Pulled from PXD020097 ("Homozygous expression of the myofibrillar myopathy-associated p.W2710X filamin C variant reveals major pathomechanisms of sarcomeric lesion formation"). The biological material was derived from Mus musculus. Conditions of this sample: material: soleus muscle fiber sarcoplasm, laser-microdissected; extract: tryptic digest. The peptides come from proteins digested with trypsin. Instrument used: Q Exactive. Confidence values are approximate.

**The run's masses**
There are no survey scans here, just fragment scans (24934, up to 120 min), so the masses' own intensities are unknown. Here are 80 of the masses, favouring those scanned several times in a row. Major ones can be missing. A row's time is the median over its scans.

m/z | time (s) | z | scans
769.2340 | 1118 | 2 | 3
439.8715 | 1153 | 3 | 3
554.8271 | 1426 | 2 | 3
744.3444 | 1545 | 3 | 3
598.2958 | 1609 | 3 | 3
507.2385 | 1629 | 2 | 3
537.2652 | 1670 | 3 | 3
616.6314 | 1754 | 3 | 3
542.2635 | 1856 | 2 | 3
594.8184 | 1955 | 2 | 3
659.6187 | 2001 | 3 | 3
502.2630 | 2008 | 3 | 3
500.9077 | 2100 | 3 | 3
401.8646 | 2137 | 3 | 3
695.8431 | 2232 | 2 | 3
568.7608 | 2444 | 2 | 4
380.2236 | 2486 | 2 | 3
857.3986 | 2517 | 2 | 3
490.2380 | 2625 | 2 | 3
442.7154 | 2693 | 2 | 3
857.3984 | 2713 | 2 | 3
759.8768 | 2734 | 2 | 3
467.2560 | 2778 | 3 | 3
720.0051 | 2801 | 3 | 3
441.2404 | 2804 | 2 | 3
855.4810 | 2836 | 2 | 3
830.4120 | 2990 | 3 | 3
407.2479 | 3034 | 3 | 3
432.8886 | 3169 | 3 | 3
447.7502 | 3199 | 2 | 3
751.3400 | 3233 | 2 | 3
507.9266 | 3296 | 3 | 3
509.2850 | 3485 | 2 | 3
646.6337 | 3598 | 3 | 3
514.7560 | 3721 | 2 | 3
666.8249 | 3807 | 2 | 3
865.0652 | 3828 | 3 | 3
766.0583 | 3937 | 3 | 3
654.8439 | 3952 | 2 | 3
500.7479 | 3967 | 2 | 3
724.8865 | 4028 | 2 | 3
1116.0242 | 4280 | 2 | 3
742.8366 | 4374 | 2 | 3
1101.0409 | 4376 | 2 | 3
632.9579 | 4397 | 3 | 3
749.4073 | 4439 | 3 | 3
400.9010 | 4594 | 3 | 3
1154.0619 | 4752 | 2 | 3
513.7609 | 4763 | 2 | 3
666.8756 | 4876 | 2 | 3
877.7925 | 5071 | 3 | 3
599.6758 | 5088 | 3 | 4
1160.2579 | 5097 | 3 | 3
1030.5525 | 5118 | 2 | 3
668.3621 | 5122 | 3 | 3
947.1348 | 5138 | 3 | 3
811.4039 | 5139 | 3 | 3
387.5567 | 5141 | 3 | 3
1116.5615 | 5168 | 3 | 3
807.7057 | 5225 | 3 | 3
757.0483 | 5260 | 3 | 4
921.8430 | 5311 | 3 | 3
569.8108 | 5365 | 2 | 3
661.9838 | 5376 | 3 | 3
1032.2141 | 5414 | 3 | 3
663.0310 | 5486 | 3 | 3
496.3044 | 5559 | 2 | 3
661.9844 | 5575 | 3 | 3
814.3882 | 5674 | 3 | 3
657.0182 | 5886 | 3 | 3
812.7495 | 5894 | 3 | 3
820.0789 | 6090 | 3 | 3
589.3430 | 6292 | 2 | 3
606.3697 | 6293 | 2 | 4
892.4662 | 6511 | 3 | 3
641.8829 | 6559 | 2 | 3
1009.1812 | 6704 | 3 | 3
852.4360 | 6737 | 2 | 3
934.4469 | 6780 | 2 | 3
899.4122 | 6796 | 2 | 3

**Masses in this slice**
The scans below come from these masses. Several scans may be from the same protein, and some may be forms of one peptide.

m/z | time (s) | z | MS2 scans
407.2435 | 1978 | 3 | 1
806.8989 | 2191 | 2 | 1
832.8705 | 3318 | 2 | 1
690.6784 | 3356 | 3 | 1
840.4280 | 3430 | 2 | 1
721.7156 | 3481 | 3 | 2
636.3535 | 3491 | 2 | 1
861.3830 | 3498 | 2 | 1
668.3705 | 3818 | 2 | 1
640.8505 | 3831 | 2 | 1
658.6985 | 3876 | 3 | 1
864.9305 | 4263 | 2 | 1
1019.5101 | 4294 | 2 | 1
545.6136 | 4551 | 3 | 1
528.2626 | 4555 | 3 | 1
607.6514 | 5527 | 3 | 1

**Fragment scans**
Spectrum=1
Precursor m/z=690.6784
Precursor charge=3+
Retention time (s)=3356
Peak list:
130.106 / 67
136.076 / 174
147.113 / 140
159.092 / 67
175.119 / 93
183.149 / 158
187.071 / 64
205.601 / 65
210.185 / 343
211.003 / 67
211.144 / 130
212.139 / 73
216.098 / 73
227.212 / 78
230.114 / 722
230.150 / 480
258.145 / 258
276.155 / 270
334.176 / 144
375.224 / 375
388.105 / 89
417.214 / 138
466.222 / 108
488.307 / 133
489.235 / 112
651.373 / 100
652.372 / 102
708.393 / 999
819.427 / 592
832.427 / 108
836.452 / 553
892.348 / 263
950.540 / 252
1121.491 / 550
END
Proposed sequence: TKPIYDGGC[+57.0215]EIQGYIVEK
Estimated confidence: near certain, 99%
Source protein: Titin (Ttn, A2ASS6)
Peak labels:
* 136.076 = immonium Y
* 147.113 = y1
* 183.149 = PI-CO internal
* 211.144 = PI internal
* 212.139 = b2-H2O
* 230.150 = b2
* 258.145 = y2-H2O
* 276.155 = y2
* 334.176 = GYI internal
* 375.224 = y3
* 488.307 = y4
* 489.235 = PIYD internal
* 651.373 = y5
* 708.393 = y6
* 819.427 = y7-NH3
* 832.427 = b8
* 836.452 = y7
* 1121.491 = b10

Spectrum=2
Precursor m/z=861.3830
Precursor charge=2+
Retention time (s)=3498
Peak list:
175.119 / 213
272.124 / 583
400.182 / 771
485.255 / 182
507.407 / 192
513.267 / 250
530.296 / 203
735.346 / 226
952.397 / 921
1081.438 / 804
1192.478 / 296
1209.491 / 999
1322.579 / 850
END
Proposed sequence: [+57.0215]-VDQLQEGC[+57.0215]SYYFR
Estimated confidence: likely, 75%
Source protein: Titin (Ttn, A2ASS6), if the peptide is right
Peak labels:
* 175.119 = y1
* 272.124 = b2
* 400.182 = b3
* 485.255 = y3
* 513.267 = b4
* 735.346 = y5
* 952.397 = y7
* 1081.438 = y8
* 1192.478 = y9-NH3
* 1209.491 = y9
* 1322.579 = y10

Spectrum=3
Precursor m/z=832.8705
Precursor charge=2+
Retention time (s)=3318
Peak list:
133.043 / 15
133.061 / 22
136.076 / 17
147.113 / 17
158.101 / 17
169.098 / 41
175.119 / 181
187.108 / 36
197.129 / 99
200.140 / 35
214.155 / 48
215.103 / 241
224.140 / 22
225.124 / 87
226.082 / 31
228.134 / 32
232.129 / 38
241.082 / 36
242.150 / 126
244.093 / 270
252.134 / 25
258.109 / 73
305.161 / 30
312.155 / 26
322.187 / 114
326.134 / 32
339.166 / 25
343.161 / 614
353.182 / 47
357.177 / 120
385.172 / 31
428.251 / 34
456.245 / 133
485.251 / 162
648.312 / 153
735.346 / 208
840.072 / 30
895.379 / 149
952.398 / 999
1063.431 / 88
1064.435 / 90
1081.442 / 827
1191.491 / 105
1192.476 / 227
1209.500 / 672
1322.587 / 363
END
Proposed sequence: VDQLQEGC[+57.0215]SYYFR
Estimated confidence: near certain, 99%
Source protein: Titin (Ttn, A2ASS6)
Peak labels:
* 133.043 = immonium C(cam)
* 136.076 = immonium Y
* 175.119 = y1
* 187.108 = a2
* 214.155 = QL-CO internal
* 215.103 = b2
* 242.150 = QL internal
* 244.093 = DQ internal
* 258.109 = QE internal
* 305.161 = y2-NH3
* 322.187 = y2
* 326.134 = b3-NH3
* 343.161 = b3
* 357.177 = DQL internal
* 428.251 = a4
* 456.245 = b4
* 485.251 = y3
* 648.312 = y4
* 735.346 = y5
* 895.379 = y6
* 952.398 = y7
* 1063.431 = y8-H2O
* 1064.435 = y8-H2O M+1
* 1081.442 = y8
* 1191.491 = y9-H2O
* 1192.476 = y9-NH3
* 1209.500 = y9
* 1322.587 = y10

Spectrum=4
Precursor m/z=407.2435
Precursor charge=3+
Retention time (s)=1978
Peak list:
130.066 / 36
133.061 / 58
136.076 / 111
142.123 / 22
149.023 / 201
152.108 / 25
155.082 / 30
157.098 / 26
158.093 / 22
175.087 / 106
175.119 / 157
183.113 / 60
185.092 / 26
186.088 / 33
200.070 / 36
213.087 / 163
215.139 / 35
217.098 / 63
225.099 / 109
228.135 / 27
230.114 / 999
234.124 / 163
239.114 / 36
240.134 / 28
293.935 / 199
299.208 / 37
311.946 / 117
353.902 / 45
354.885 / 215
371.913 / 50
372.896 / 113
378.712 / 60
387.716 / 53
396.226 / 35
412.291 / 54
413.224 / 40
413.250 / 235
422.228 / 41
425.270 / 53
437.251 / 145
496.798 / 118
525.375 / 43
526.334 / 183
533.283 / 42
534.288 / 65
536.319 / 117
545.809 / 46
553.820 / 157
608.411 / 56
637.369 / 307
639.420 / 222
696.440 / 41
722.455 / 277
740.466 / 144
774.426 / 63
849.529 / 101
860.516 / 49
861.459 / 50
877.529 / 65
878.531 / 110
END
Proposed sequence: IK[+57.0215]NYIVEKR
Estimated confidence: long shot, 25%
Could also be: [+57.0215]-IKNYIVEKR, long shot, 15%
Source protein: Titin (Ttn, A2ASS6), if the peptide is right
Peak labels, taking the likeliest candidate:
* 136.076 = immonium Y
* 158.093 = y1-NH3
* 175.119 = y1
* 299.208 = b2
* 396.226 = b3-NH3
* 413.250 = b3
* 553.820 = y8++

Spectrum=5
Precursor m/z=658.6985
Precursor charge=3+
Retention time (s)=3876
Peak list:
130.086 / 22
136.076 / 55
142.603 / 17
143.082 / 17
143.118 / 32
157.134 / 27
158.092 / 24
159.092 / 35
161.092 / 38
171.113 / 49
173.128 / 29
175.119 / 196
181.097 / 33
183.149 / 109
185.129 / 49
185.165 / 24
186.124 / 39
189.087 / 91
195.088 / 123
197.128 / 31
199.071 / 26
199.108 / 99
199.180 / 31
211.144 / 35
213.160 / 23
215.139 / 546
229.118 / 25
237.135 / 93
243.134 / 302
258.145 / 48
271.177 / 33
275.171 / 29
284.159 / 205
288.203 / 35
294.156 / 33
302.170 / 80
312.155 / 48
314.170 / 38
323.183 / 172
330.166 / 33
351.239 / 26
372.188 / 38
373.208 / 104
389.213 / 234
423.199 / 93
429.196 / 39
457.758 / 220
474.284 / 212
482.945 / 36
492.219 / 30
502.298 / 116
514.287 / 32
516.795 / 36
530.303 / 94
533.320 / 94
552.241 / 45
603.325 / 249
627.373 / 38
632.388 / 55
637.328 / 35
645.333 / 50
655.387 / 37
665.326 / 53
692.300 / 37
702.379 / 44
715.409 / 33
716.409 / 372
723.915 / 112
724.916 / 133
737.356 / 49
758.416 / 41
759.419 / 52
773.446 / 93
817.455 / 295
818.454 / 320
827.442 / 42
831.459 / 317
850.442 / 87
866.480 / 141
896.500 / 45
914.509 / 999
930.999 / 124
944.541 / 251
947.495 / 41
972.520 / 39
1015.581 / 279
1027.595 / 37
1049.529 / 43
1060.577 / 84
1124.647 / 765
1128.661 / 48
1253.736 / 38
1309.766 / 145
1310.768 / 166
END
Proposed sequence: LEADVHGKPLPTIEWLR
Estimated confidence: near certain, 99%
Source protein: Titin (Ttn, A2ASS6)
Peak labels:
* 158.092 = y1-NH3
* 159.092 = immonium W
* 171.113 = PT-CO internal
* 175.119 = y1
* 181.097 = PT-H2O internal
* 183.149 = PL-CO internal
* 186.124 = GK internal
* 195.088 = HG internal
* 199.108 = PT internal
* 211.144 = PL internal
* 215.139 = a2
* 237.135 = VH internal
* 243.134 = b2
* 271.177 = y2-NH3
* 288.203 = y2
* 294.156 = VHG internal
* 302.170 = y4++
* 314.170 = b3
* 323.183 = HGK internal
* 423.199 = ADVH internal
* 429.196 = b4
* 457.758 = y7++
* 474.284 = y3
* 603.325 = y4
* 637.328 = a6
* 655.387 = y11++
* 665.326 = b6
* 716.409 = y5
* 723.915 = y12++
* 773.446 = y13++
* 817.455 = y6
* 850.442 = b8
* 866.480 = y15++
* 896.500 = y7-H2O
* 914.509 = y7
* 930.999 = y16++
* 947.495 = b9
* 1027.595 = y8
* 1060.577 = b10
* 1124.647 = y9
* 1309.766 = y11
* 1310.768 = y11 M+1
Probable second peptide in the scan: TSIAIDTIINQK, charge 2, m/z 658.87; its peaks: b2 189.087, y2 275.171, b4 373.208, y3 389.213, y4 502.298, y7 831.459, y8 944.541, y9 1015.581, y10 1128.661

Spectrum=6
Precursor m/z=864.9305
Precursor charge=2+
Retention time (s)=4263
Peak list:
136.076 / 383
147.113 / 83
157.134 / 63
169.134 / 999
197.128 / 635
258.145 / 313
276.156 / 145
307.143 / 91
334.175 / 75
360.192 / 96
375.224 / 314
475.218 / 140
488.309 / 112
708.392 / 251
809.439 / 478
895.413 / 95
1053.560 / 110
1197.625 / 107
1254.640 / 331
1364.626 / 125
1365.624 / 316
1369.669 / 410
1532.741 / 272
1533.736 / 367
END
Proposed sequence: PVYDGGSMITGYIVEK
Estimated confidence: near certain, 99%
Source protein: Titin (Ttn, A2ASS6)
Peak labels:
* 136.076 = immonium Y
* 147.113 = y1
* 169.134 = a2
* 197.128 = b2
* 258.145 = y2-H2O
* 276.156 = y2
* 334.175 = GYI internal
* 360.192 = b3
* 375.224 = y3
* 475.218 = b4
* 488.309 = y4
* 708.392 = y6
* 809.439 = y7
* 1053.560 = y9
* 1197.625 = y11
* 1254.640 = y12
* 1369.669 = y13
* 1532.741 = y14
* 1533.736 = y14 M+1

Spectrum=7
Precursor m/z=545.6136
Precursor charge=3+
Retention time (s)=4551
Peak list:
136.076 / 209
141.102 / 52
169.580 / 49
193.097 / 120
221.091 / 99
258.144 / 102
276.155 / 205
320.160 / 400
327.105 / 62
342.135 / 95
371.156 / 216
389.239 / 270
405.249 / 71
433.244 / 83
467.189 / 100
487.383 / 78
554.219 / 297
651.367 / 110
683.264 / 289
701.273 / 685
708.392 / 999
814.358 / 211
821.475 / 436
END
Proposed sequence: PASDGGSEILGYVLEK
Estimated confidence: very likely, 90%
Source protein: Titin (Ttn, A2ASS6)
Peak labels:
* 136.076 = immonium Y
* 141.102 = a2
* 193.097 = GY-CO internal
* 221.091 = GY internal
* 258.144 = y2-H2O
* 276.155 = y2
* 320.160 = GYV internal
* 371.156 = b4
* 389.239 = y3
* 433.244 = LGYV internal
* 467.189 = b6-H2O
* 554.219 = b7-H2O
* 651.367 = y5
* 683.264 = b8-H2O
* 701.273 = b8
* 708.392 = y6
* 814.358 = b9
* 821.475 = y7

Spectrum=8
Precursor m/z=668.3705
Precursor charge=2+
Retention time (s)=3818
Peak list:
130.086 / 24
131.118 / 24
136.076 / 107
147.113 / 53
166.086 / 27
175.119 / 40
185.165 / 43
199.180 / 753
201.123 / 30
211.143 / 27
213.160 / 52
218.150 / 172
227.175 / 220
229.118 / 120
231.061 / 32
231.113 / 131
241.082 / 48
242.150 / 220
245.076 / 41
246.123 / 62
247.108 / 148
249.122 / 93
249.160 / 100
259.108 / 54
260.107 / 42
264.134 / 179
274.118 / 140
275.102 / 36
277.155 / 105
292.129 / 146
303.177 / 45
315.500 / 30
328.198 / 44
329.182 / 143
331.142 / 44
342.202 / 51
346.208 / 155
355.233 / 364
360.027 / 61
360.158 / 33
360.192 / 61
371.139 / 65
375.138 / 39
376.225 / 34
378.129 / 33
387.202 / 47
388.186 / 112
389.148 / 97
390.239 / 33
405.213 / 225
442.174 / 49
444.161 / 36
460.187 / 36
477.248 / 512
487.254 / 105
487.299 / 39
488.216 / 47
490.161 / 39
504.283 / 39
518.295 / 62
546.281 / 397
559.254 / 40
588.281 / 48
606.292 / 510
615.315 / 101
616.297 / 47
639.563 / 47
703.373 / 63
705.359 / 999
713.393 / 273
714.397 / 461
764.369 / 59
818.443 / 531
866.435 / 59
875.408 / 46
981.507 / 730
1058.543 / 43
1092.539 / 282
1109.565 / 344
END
Proposed sequence: IIQYIVEMQAK
Estimated confidence: near certain, 99%
Source protein: Titin (Ttn, A2ASS6)
Peak labels:
* 130.086 = y1-NH3
* 136.076 = immonium Y
* 147.113 = y1
* 185.165 = IV-CO internal
* 199.180 = a2
* 201.123 = y2-NH3
* 213.160 = IV internal
* 218.150 = y2
* 227.175 = b2
* 229.118 = VE internal
* 242.150 = IQ internal
* 249.160 = YI-CO internal
* 260.107 = MQ internal
* 264.134 = QY-CO internal
* 277.155 = YI internal
* 292.129 = QY internal
* 328.198 = y3-H2O
* 329.182 = y3-NH3
* 331.142 = MQA internal
* 342.202 = IVE internal
* 346.208 = y3
* 355.233 = b3
* 360.158 = VEM internal
* 371.139 = EMQ-H2O internal
* 376.225 = YIV internal
* 389.148 = EMQ internal
* 405.213 = IQY internal
* 460.187 = EMQA internal
* 477.248 = y4
* 488.216 = VEMQ internal
* 504.283 = QYIV internal
* 518.295 = b4
* 546.281 = y9-H2O++
* 588.281 = y5-H2O
* 606.292 = y5
* 705.359 = y6
* 818.443 = y7
* 981.507 = y8
* 1092.539 = y9-NH3
* 1109.565 = y9

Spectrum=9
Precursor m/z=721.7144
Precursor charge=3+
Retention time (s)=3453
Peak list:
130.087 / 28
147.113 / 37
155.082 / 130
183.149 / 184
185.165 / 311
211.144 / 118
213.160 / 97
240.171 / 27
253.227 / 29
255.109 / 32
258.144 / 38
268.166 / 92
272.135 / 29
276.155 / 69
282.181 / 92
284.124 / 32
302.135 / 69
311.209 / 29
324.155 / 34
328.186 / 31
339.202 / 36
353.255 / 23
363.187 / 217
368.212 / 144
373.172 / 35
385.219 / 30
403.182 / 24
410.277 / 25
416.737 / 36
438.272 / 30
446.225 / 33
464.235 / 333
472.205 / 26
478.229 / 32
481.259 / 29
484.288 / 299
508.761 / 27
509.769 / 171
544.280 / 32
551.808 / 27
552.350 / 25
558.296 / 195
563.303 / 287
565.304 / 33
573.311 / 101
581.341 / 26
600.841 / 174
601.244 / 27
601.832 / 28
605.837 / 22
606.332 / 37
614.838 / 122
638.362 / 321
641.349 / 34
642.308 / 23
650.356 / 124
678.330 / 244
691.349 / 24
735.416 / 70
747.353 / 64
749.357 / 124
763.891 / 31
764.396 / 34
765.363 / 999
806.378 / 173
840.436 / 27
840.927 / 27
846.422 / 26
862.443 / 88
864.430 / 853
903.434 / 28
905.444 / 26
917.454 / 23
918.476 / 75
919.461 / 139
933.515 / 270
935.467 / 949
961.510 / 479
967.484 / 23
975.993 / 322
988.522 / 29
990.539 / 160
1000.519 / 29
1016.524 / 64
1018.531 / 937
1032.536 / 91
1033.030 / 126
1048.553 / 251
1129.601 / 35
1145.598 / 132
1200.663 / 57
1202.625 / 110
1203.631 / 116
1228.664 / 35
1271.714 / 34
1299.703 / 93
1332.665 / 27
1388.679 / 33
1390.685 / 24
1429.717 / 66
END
Proposed sequence: VLDRPGPPEGPLAVSDVTSEK
Estimated confidence: near certain, 99%
Source protein: Titin (Ttn, A2ASS6)
Peak labels:
* 130.087 = y1-NH3
* 147.113 = y1
* 155.082 = PG internal
* 183.149 = PL-CO internal
* 185.165 = a2
* 211.144 = PL internal
* 213.160 = b2
* 258.144 = y2-H2O
* 268.166 = GPL internal
* 272.135 = DR internal
* 276.155 = y2
* 282.181 = PLA internal
* 284.124 = PEG internal
* 302.135 = VSD internal
* 324.155 = PPE internal
* 328.186 = b3
* 339.202 = GPLA internal
* 363.187 = y3
* 368.212 = b7++
* 373.172 = AVSD internal
* 385.219 = LDR internal
* 403.182 = SDVT internal
* 416.737 = b8++
* 446.225 = y4-H2O
* 464.235 = y4
* 478.229 = PGPPE internal
* 481.259 = b9++
* 484.288 = b4
* 509.769 = b10++
* 558.296 = b11++
* 563.303 = y5
* 573.311 = y11++
* 581.341 = b5
* 605.837 = b12-H2O++
* 614.838 = b12++
* 638.362 = b6
* 641.349 = b13-H2O++
* 650.356 = b13++
* 678.330 = y6
* 735.416 = b7
* 747.353 = y7-H2O
* 765.363 = y7
* 846.422 = y8-H2O
* 864.430 = y8
* 917.454 = y9-H2O
* 918.476 = y18++
* 933.515 = a9
* 935.467 = y9
* 961.510 = b9
* 967.484 = y19-NH3++
* 975.993 = y19++
* 990.539 = a10
* 1000.519 = b10-H2O
* 1018.531 = b10
* 1032.536 = y20++
* 1033.030 = y20++ M+1
* 1048.553 = y10
* 1145.598 = y11
* 1202.625 = y12
* 1203.631 = y12 M+1
* 1228.664 = b12
* 1271.714 = a13
* 1299.703 = b13

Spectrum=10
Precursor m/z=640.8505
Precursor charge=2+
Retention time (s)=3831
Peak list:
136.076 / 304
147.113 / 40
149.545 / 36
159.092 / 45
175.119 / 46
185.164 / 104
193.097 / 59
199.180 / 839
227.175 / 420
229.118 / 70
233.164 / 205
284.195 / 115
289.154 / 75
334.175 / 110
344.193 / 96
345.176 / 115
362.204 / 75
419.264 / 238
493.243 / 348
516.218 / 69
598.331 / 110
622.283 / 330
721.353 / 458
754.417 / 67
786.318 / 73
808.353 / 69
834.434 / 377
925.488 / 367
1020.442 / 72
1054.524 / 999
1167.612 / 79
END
Proposed sequence: ILGYIVEMQSK
Estimated confidence: near certain, 99%
Source protein: Titin (Ttn, A2ASS6)
Peak labels:
* 136.076 = immonium Y
* 147.113 = y1
* 199.180 = a2
* 227.175 = b2
* 229.118 = VE internal
* 284.195 = b3
* 334.175 = LGY internal
* 344.193 = y3-H2O
* 345.176 = y3-NH3
* 362.204 = y3
* 493.243 = y4
* 622.283 = y5
* 721.353 = y6
* 834.434 = y7
* 1054.524 = y9
* 1167.612 = y10

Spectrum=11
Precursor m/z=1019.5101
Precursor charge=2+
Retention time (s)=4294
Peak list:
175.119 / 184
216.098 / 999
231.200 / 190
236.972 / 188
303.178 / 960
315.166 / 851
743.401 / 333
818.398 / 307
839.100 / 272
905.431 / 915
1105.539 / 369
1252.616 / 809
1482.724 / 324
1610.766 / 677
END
Proposed sequence: TNVIETQFTVSGLTEDQR
Estimated confidence: near certain, 99%
Source protein: Titin (Ttn, A2ASS6)
Peak labels:
* 175.119 = y1
* 216.098 = b2
* 303.178 = y2
* 315.166 = b3
* 818.398 = y7
* 905.431 = y8
* 1105.539 = y10
* 1252.616 = y11
* 1610.766 = y14

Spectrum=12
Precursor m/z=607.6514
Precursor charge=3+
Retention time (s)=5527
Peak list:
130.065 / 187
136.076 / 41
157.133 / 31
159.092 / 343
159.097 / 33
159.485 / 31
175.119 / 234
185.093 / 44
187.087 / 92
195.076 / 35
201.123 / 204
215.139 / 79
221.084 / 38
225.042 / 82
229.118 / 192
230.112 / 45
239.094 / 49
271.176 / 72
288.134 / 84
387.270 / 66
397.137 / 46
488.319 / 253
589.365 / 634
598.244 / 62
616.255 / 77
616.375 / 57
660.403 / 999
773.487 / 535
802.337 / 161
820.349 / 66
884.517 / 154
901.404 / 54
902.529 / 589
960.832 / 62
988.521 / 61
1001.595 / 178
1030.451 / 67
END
Proposed sequence: QTDSTTWVELATTVIR
Estimated confidence: near certain, 99%
Source protein: Titin (Ttn, A2ASS6)
Peak labels:
* 159.092 = immonium W
* 175.119 = y1
* 201.123 = TV internal
* 229.118 = VE internal
* 230.112 = b2
* 271.176 = y2-NH3
* 288.134 = TW internal
* 387.270 = y3
* 488.319 = y4
* 589.365 = y5
* 616.255 = b6-H2O
* 660.403 = y6
* 773.487 = y7
* 802.337 = b7-H2O
* 820.349 = b7
* 884.517 = y8-H2O
* 901.404 = b8-H2O
* 902.529 = y8
* 1001.595 = y9
* 1030.451 = b9-H2O

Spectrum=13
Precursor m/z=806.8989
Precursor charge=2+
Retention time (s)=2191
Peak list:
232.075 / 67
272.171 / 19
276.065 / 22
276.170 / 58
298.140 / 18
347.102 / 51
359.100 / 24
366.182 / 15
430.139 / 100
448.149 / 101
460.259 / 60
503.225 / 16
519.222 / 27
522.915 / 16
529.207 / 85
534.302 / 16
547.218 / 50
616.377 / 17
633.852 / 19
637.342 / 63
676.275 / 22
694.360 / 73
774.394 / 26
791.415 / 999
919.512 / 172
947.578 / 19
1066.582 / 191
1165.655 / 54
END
Proposed sequence: AC[+57.0215]DTVFKPGPPGNPR
Estimated confidence: near certain, 99%
Source protein: Titin (Ttn, A2ASS6)
Peak labels:
* 232.075 = b2
* 272.171 = y2
* 276.065 = C[+57.0215]D internal
* 276.170 = FK internal
* 347.102 = b3
* 430.139 = b4-H2O
* 448.149 = b4
* 460.259 = y9++
* 519.222 = a5
* 529.207 = b5-H2O
* 547.218 = b5
* 633.852 = y12++
* 637.342 = y6
* 676.275 = b6-H2O
* 694.360 = y7
* 774.394 = y8-NH3
* 791.415 = y8
* 919.512 = y9
* 1066.582 = y10
* 1165.655 = y11

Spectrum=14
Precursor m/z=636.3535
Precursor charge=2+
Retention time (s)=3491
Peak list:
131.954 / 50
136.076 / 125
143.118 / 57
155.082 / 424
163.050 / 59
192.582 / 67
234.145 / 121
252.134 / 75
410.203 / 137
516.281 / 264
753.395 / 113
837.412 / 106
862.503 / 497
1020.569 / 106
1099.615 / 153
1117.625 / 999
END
Proposed sequence: GPPGTPFVTAISK
Estimated confidence: very likely, 90%
Source protein: Titin (Ttn, A2ASS6)
Peak labels:
* 155.082 = b2
* 234.145 = y2
* 252.134 = b3
* 410.203 = b5
* 516.281 = PFVTA internal
* 753.395 = b8
* 862.503 = y8
* 1020.569 = y10
* 1099.615 = y11-H2O
* 1117.625 = y11

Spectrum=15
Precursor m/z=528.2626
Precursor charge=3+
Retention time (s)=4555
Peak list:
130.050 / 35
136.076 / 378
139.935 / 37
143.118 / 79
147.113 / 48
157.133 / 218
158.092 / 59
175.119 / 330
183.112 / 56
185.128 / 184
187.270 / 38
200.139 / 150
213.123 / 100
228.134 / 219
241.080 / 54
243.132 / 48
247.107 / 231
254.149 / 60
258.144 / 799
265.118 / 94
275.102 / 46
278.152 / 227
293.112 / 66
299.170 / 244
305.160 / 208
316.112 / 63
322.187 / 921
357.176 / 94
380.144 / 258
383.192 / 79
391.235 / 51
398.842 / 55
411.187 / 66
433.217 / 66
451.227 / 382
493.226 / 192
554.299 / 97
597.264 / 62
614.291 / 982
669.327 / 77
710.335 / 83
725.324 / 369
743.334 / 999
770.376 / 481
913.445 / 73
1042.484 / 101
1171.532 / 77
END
Proposed sequence: ALNLEEGIEYEFR
Estimated confidence: near certain, 99%
Source protein: Titin (Ttn, A2ASS6)
Peak labels:
* 136.076 = immonium Y
* 157.133 = a2
* 158.092 = y1-NH3
* 175.119 = y1
* 185.128 = b2
* 200.139 = LN-CO internal
* 228.134 = LN internal
* 243.132 = LE internal
* 265.118 = EY-CO internal
* 275.102 = EY-H2O internal
* 293.112 = EY internal
* 299.170 = b3
* 305.160 = y2-NH3
* 316.112 = EEG internal
* 322.187 = y2
* 357.176 = NLE internal
* 433.217 = y3-H2O
* 451.227 = y3
* 597.264 = y4-NH3
* 614.291 = y4
* 710.335 = b7-NH3
* 725.324 = y5-H2O
* 743.334 = y5
* 913.445 = y7
* 1042.484 = y8
* 1171.532 = y9

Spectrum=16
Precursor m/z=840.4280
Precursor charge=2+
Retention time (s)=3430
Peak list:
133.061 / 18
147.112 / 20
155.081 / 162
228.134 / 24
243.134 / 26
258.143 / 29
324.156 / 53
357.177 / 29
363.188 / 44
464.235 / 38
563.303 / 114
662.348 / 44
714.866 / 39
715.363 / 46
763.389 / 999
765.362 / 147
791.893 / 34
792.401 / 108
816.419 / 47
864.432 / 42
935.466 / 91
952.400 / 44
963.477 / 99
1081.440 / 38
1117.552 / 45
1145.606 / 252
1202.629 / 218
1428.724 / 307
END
Relative to scan 9, this peptide measures about 483.28 Da lighter. Shared peaks include scan 9's y3, y4, y5, y7, y8, y9, y11 and y12. Shifted by that mass: that scan's b6 to 155.081 (b2 here), b13 to 816.419 (b9 here).
Proposed sequence: PGPPEGPLAVSDVTSEK
Estimated confidence: near certain, 99%
Source protein: Titin (Ttn, A2ASS6)
Peak labels:
* 147.112 = y1
* 155.081 = b2
* 258.143 = y2-H2O
* 324.156 = PPE internal
* 363.188 = y3
* 464.235 = y4
* 563.303 = y5
* 714.866 = y14++
* 715.363 = y14++ M+1
* 763.389 = y15++
* 765.362 = y7
* 791.893 = y16++
* 816.419 = b9
* 864.432 = y8
* 935.466 = y9
* 1117.552 = b12
* 1145.606 = y11
* 1202.629 = y12
* 1428.724 = y14

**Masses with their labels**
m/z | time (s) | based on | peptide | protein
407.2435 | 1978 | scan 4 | IK[+57.0215]NYIVEKR (only a guess) | Ttn, if the peptide is right
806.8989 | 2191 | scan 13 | AC[+57.0215]DTVFKPGPPGNPR | Ttn
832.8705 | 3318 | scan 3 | VDQLQEGC[+57.0215]SYYFR | Ttn
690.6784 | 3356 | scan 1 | TKPIYDGGC[+57.0215]EIQGYIVEK | Ttn
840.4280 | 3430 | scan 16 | PGPPEGPLAVSDVTSEK | Ttn
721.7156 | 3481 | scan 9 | VLDRPGPPEGPLAVSDVTSEK | Ttn
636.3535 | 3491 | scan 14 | GPPGTPFVTAISK | Ttn
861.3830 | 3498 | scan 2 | [+57.0215]-VDQLQEGC[+57.0215]SYYFR (uncertain) | Ttn, if the peptide is right
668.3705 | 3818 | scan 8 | IIQYIVEMQAK | Ttn
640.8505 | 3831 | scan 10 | ILGYIVEMQSK | Ttn
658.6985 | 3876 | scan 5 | LEADVHGKPLPTIEWLR | Ttn
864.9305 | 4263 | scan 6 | PVYDGGSMITGYIVEK | Ttn
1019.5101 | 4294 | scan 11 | TNVIETQFTVSGLTEDQR | Ttn
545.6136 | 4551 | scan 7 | PASDGGSEILGYVLEK | Ttn
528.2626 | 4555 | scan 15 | ALNLEEGIEYEFR | Ttn
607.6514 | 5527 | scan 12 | QTDSTTWVELATTVIR | Ttn

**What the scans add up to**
- Scans 1, 3, 5, 6, 7, 8, 9, 10, 11, 12, 13, 14, 15 and 16: 14 peptides of Titin (Ttn, A2ASS6). These scans cover residues 22989-23004, 23340-23360, 23538-23552, 23801-23813, 23869-23879, 24549-24564, 24648-24665, 24951-24961, 25213-25225, 25273-25285, 25333-25348, 25362-25379 and 25434-25450 of its 35213 residues. Scans 2 and 4 may belong here too.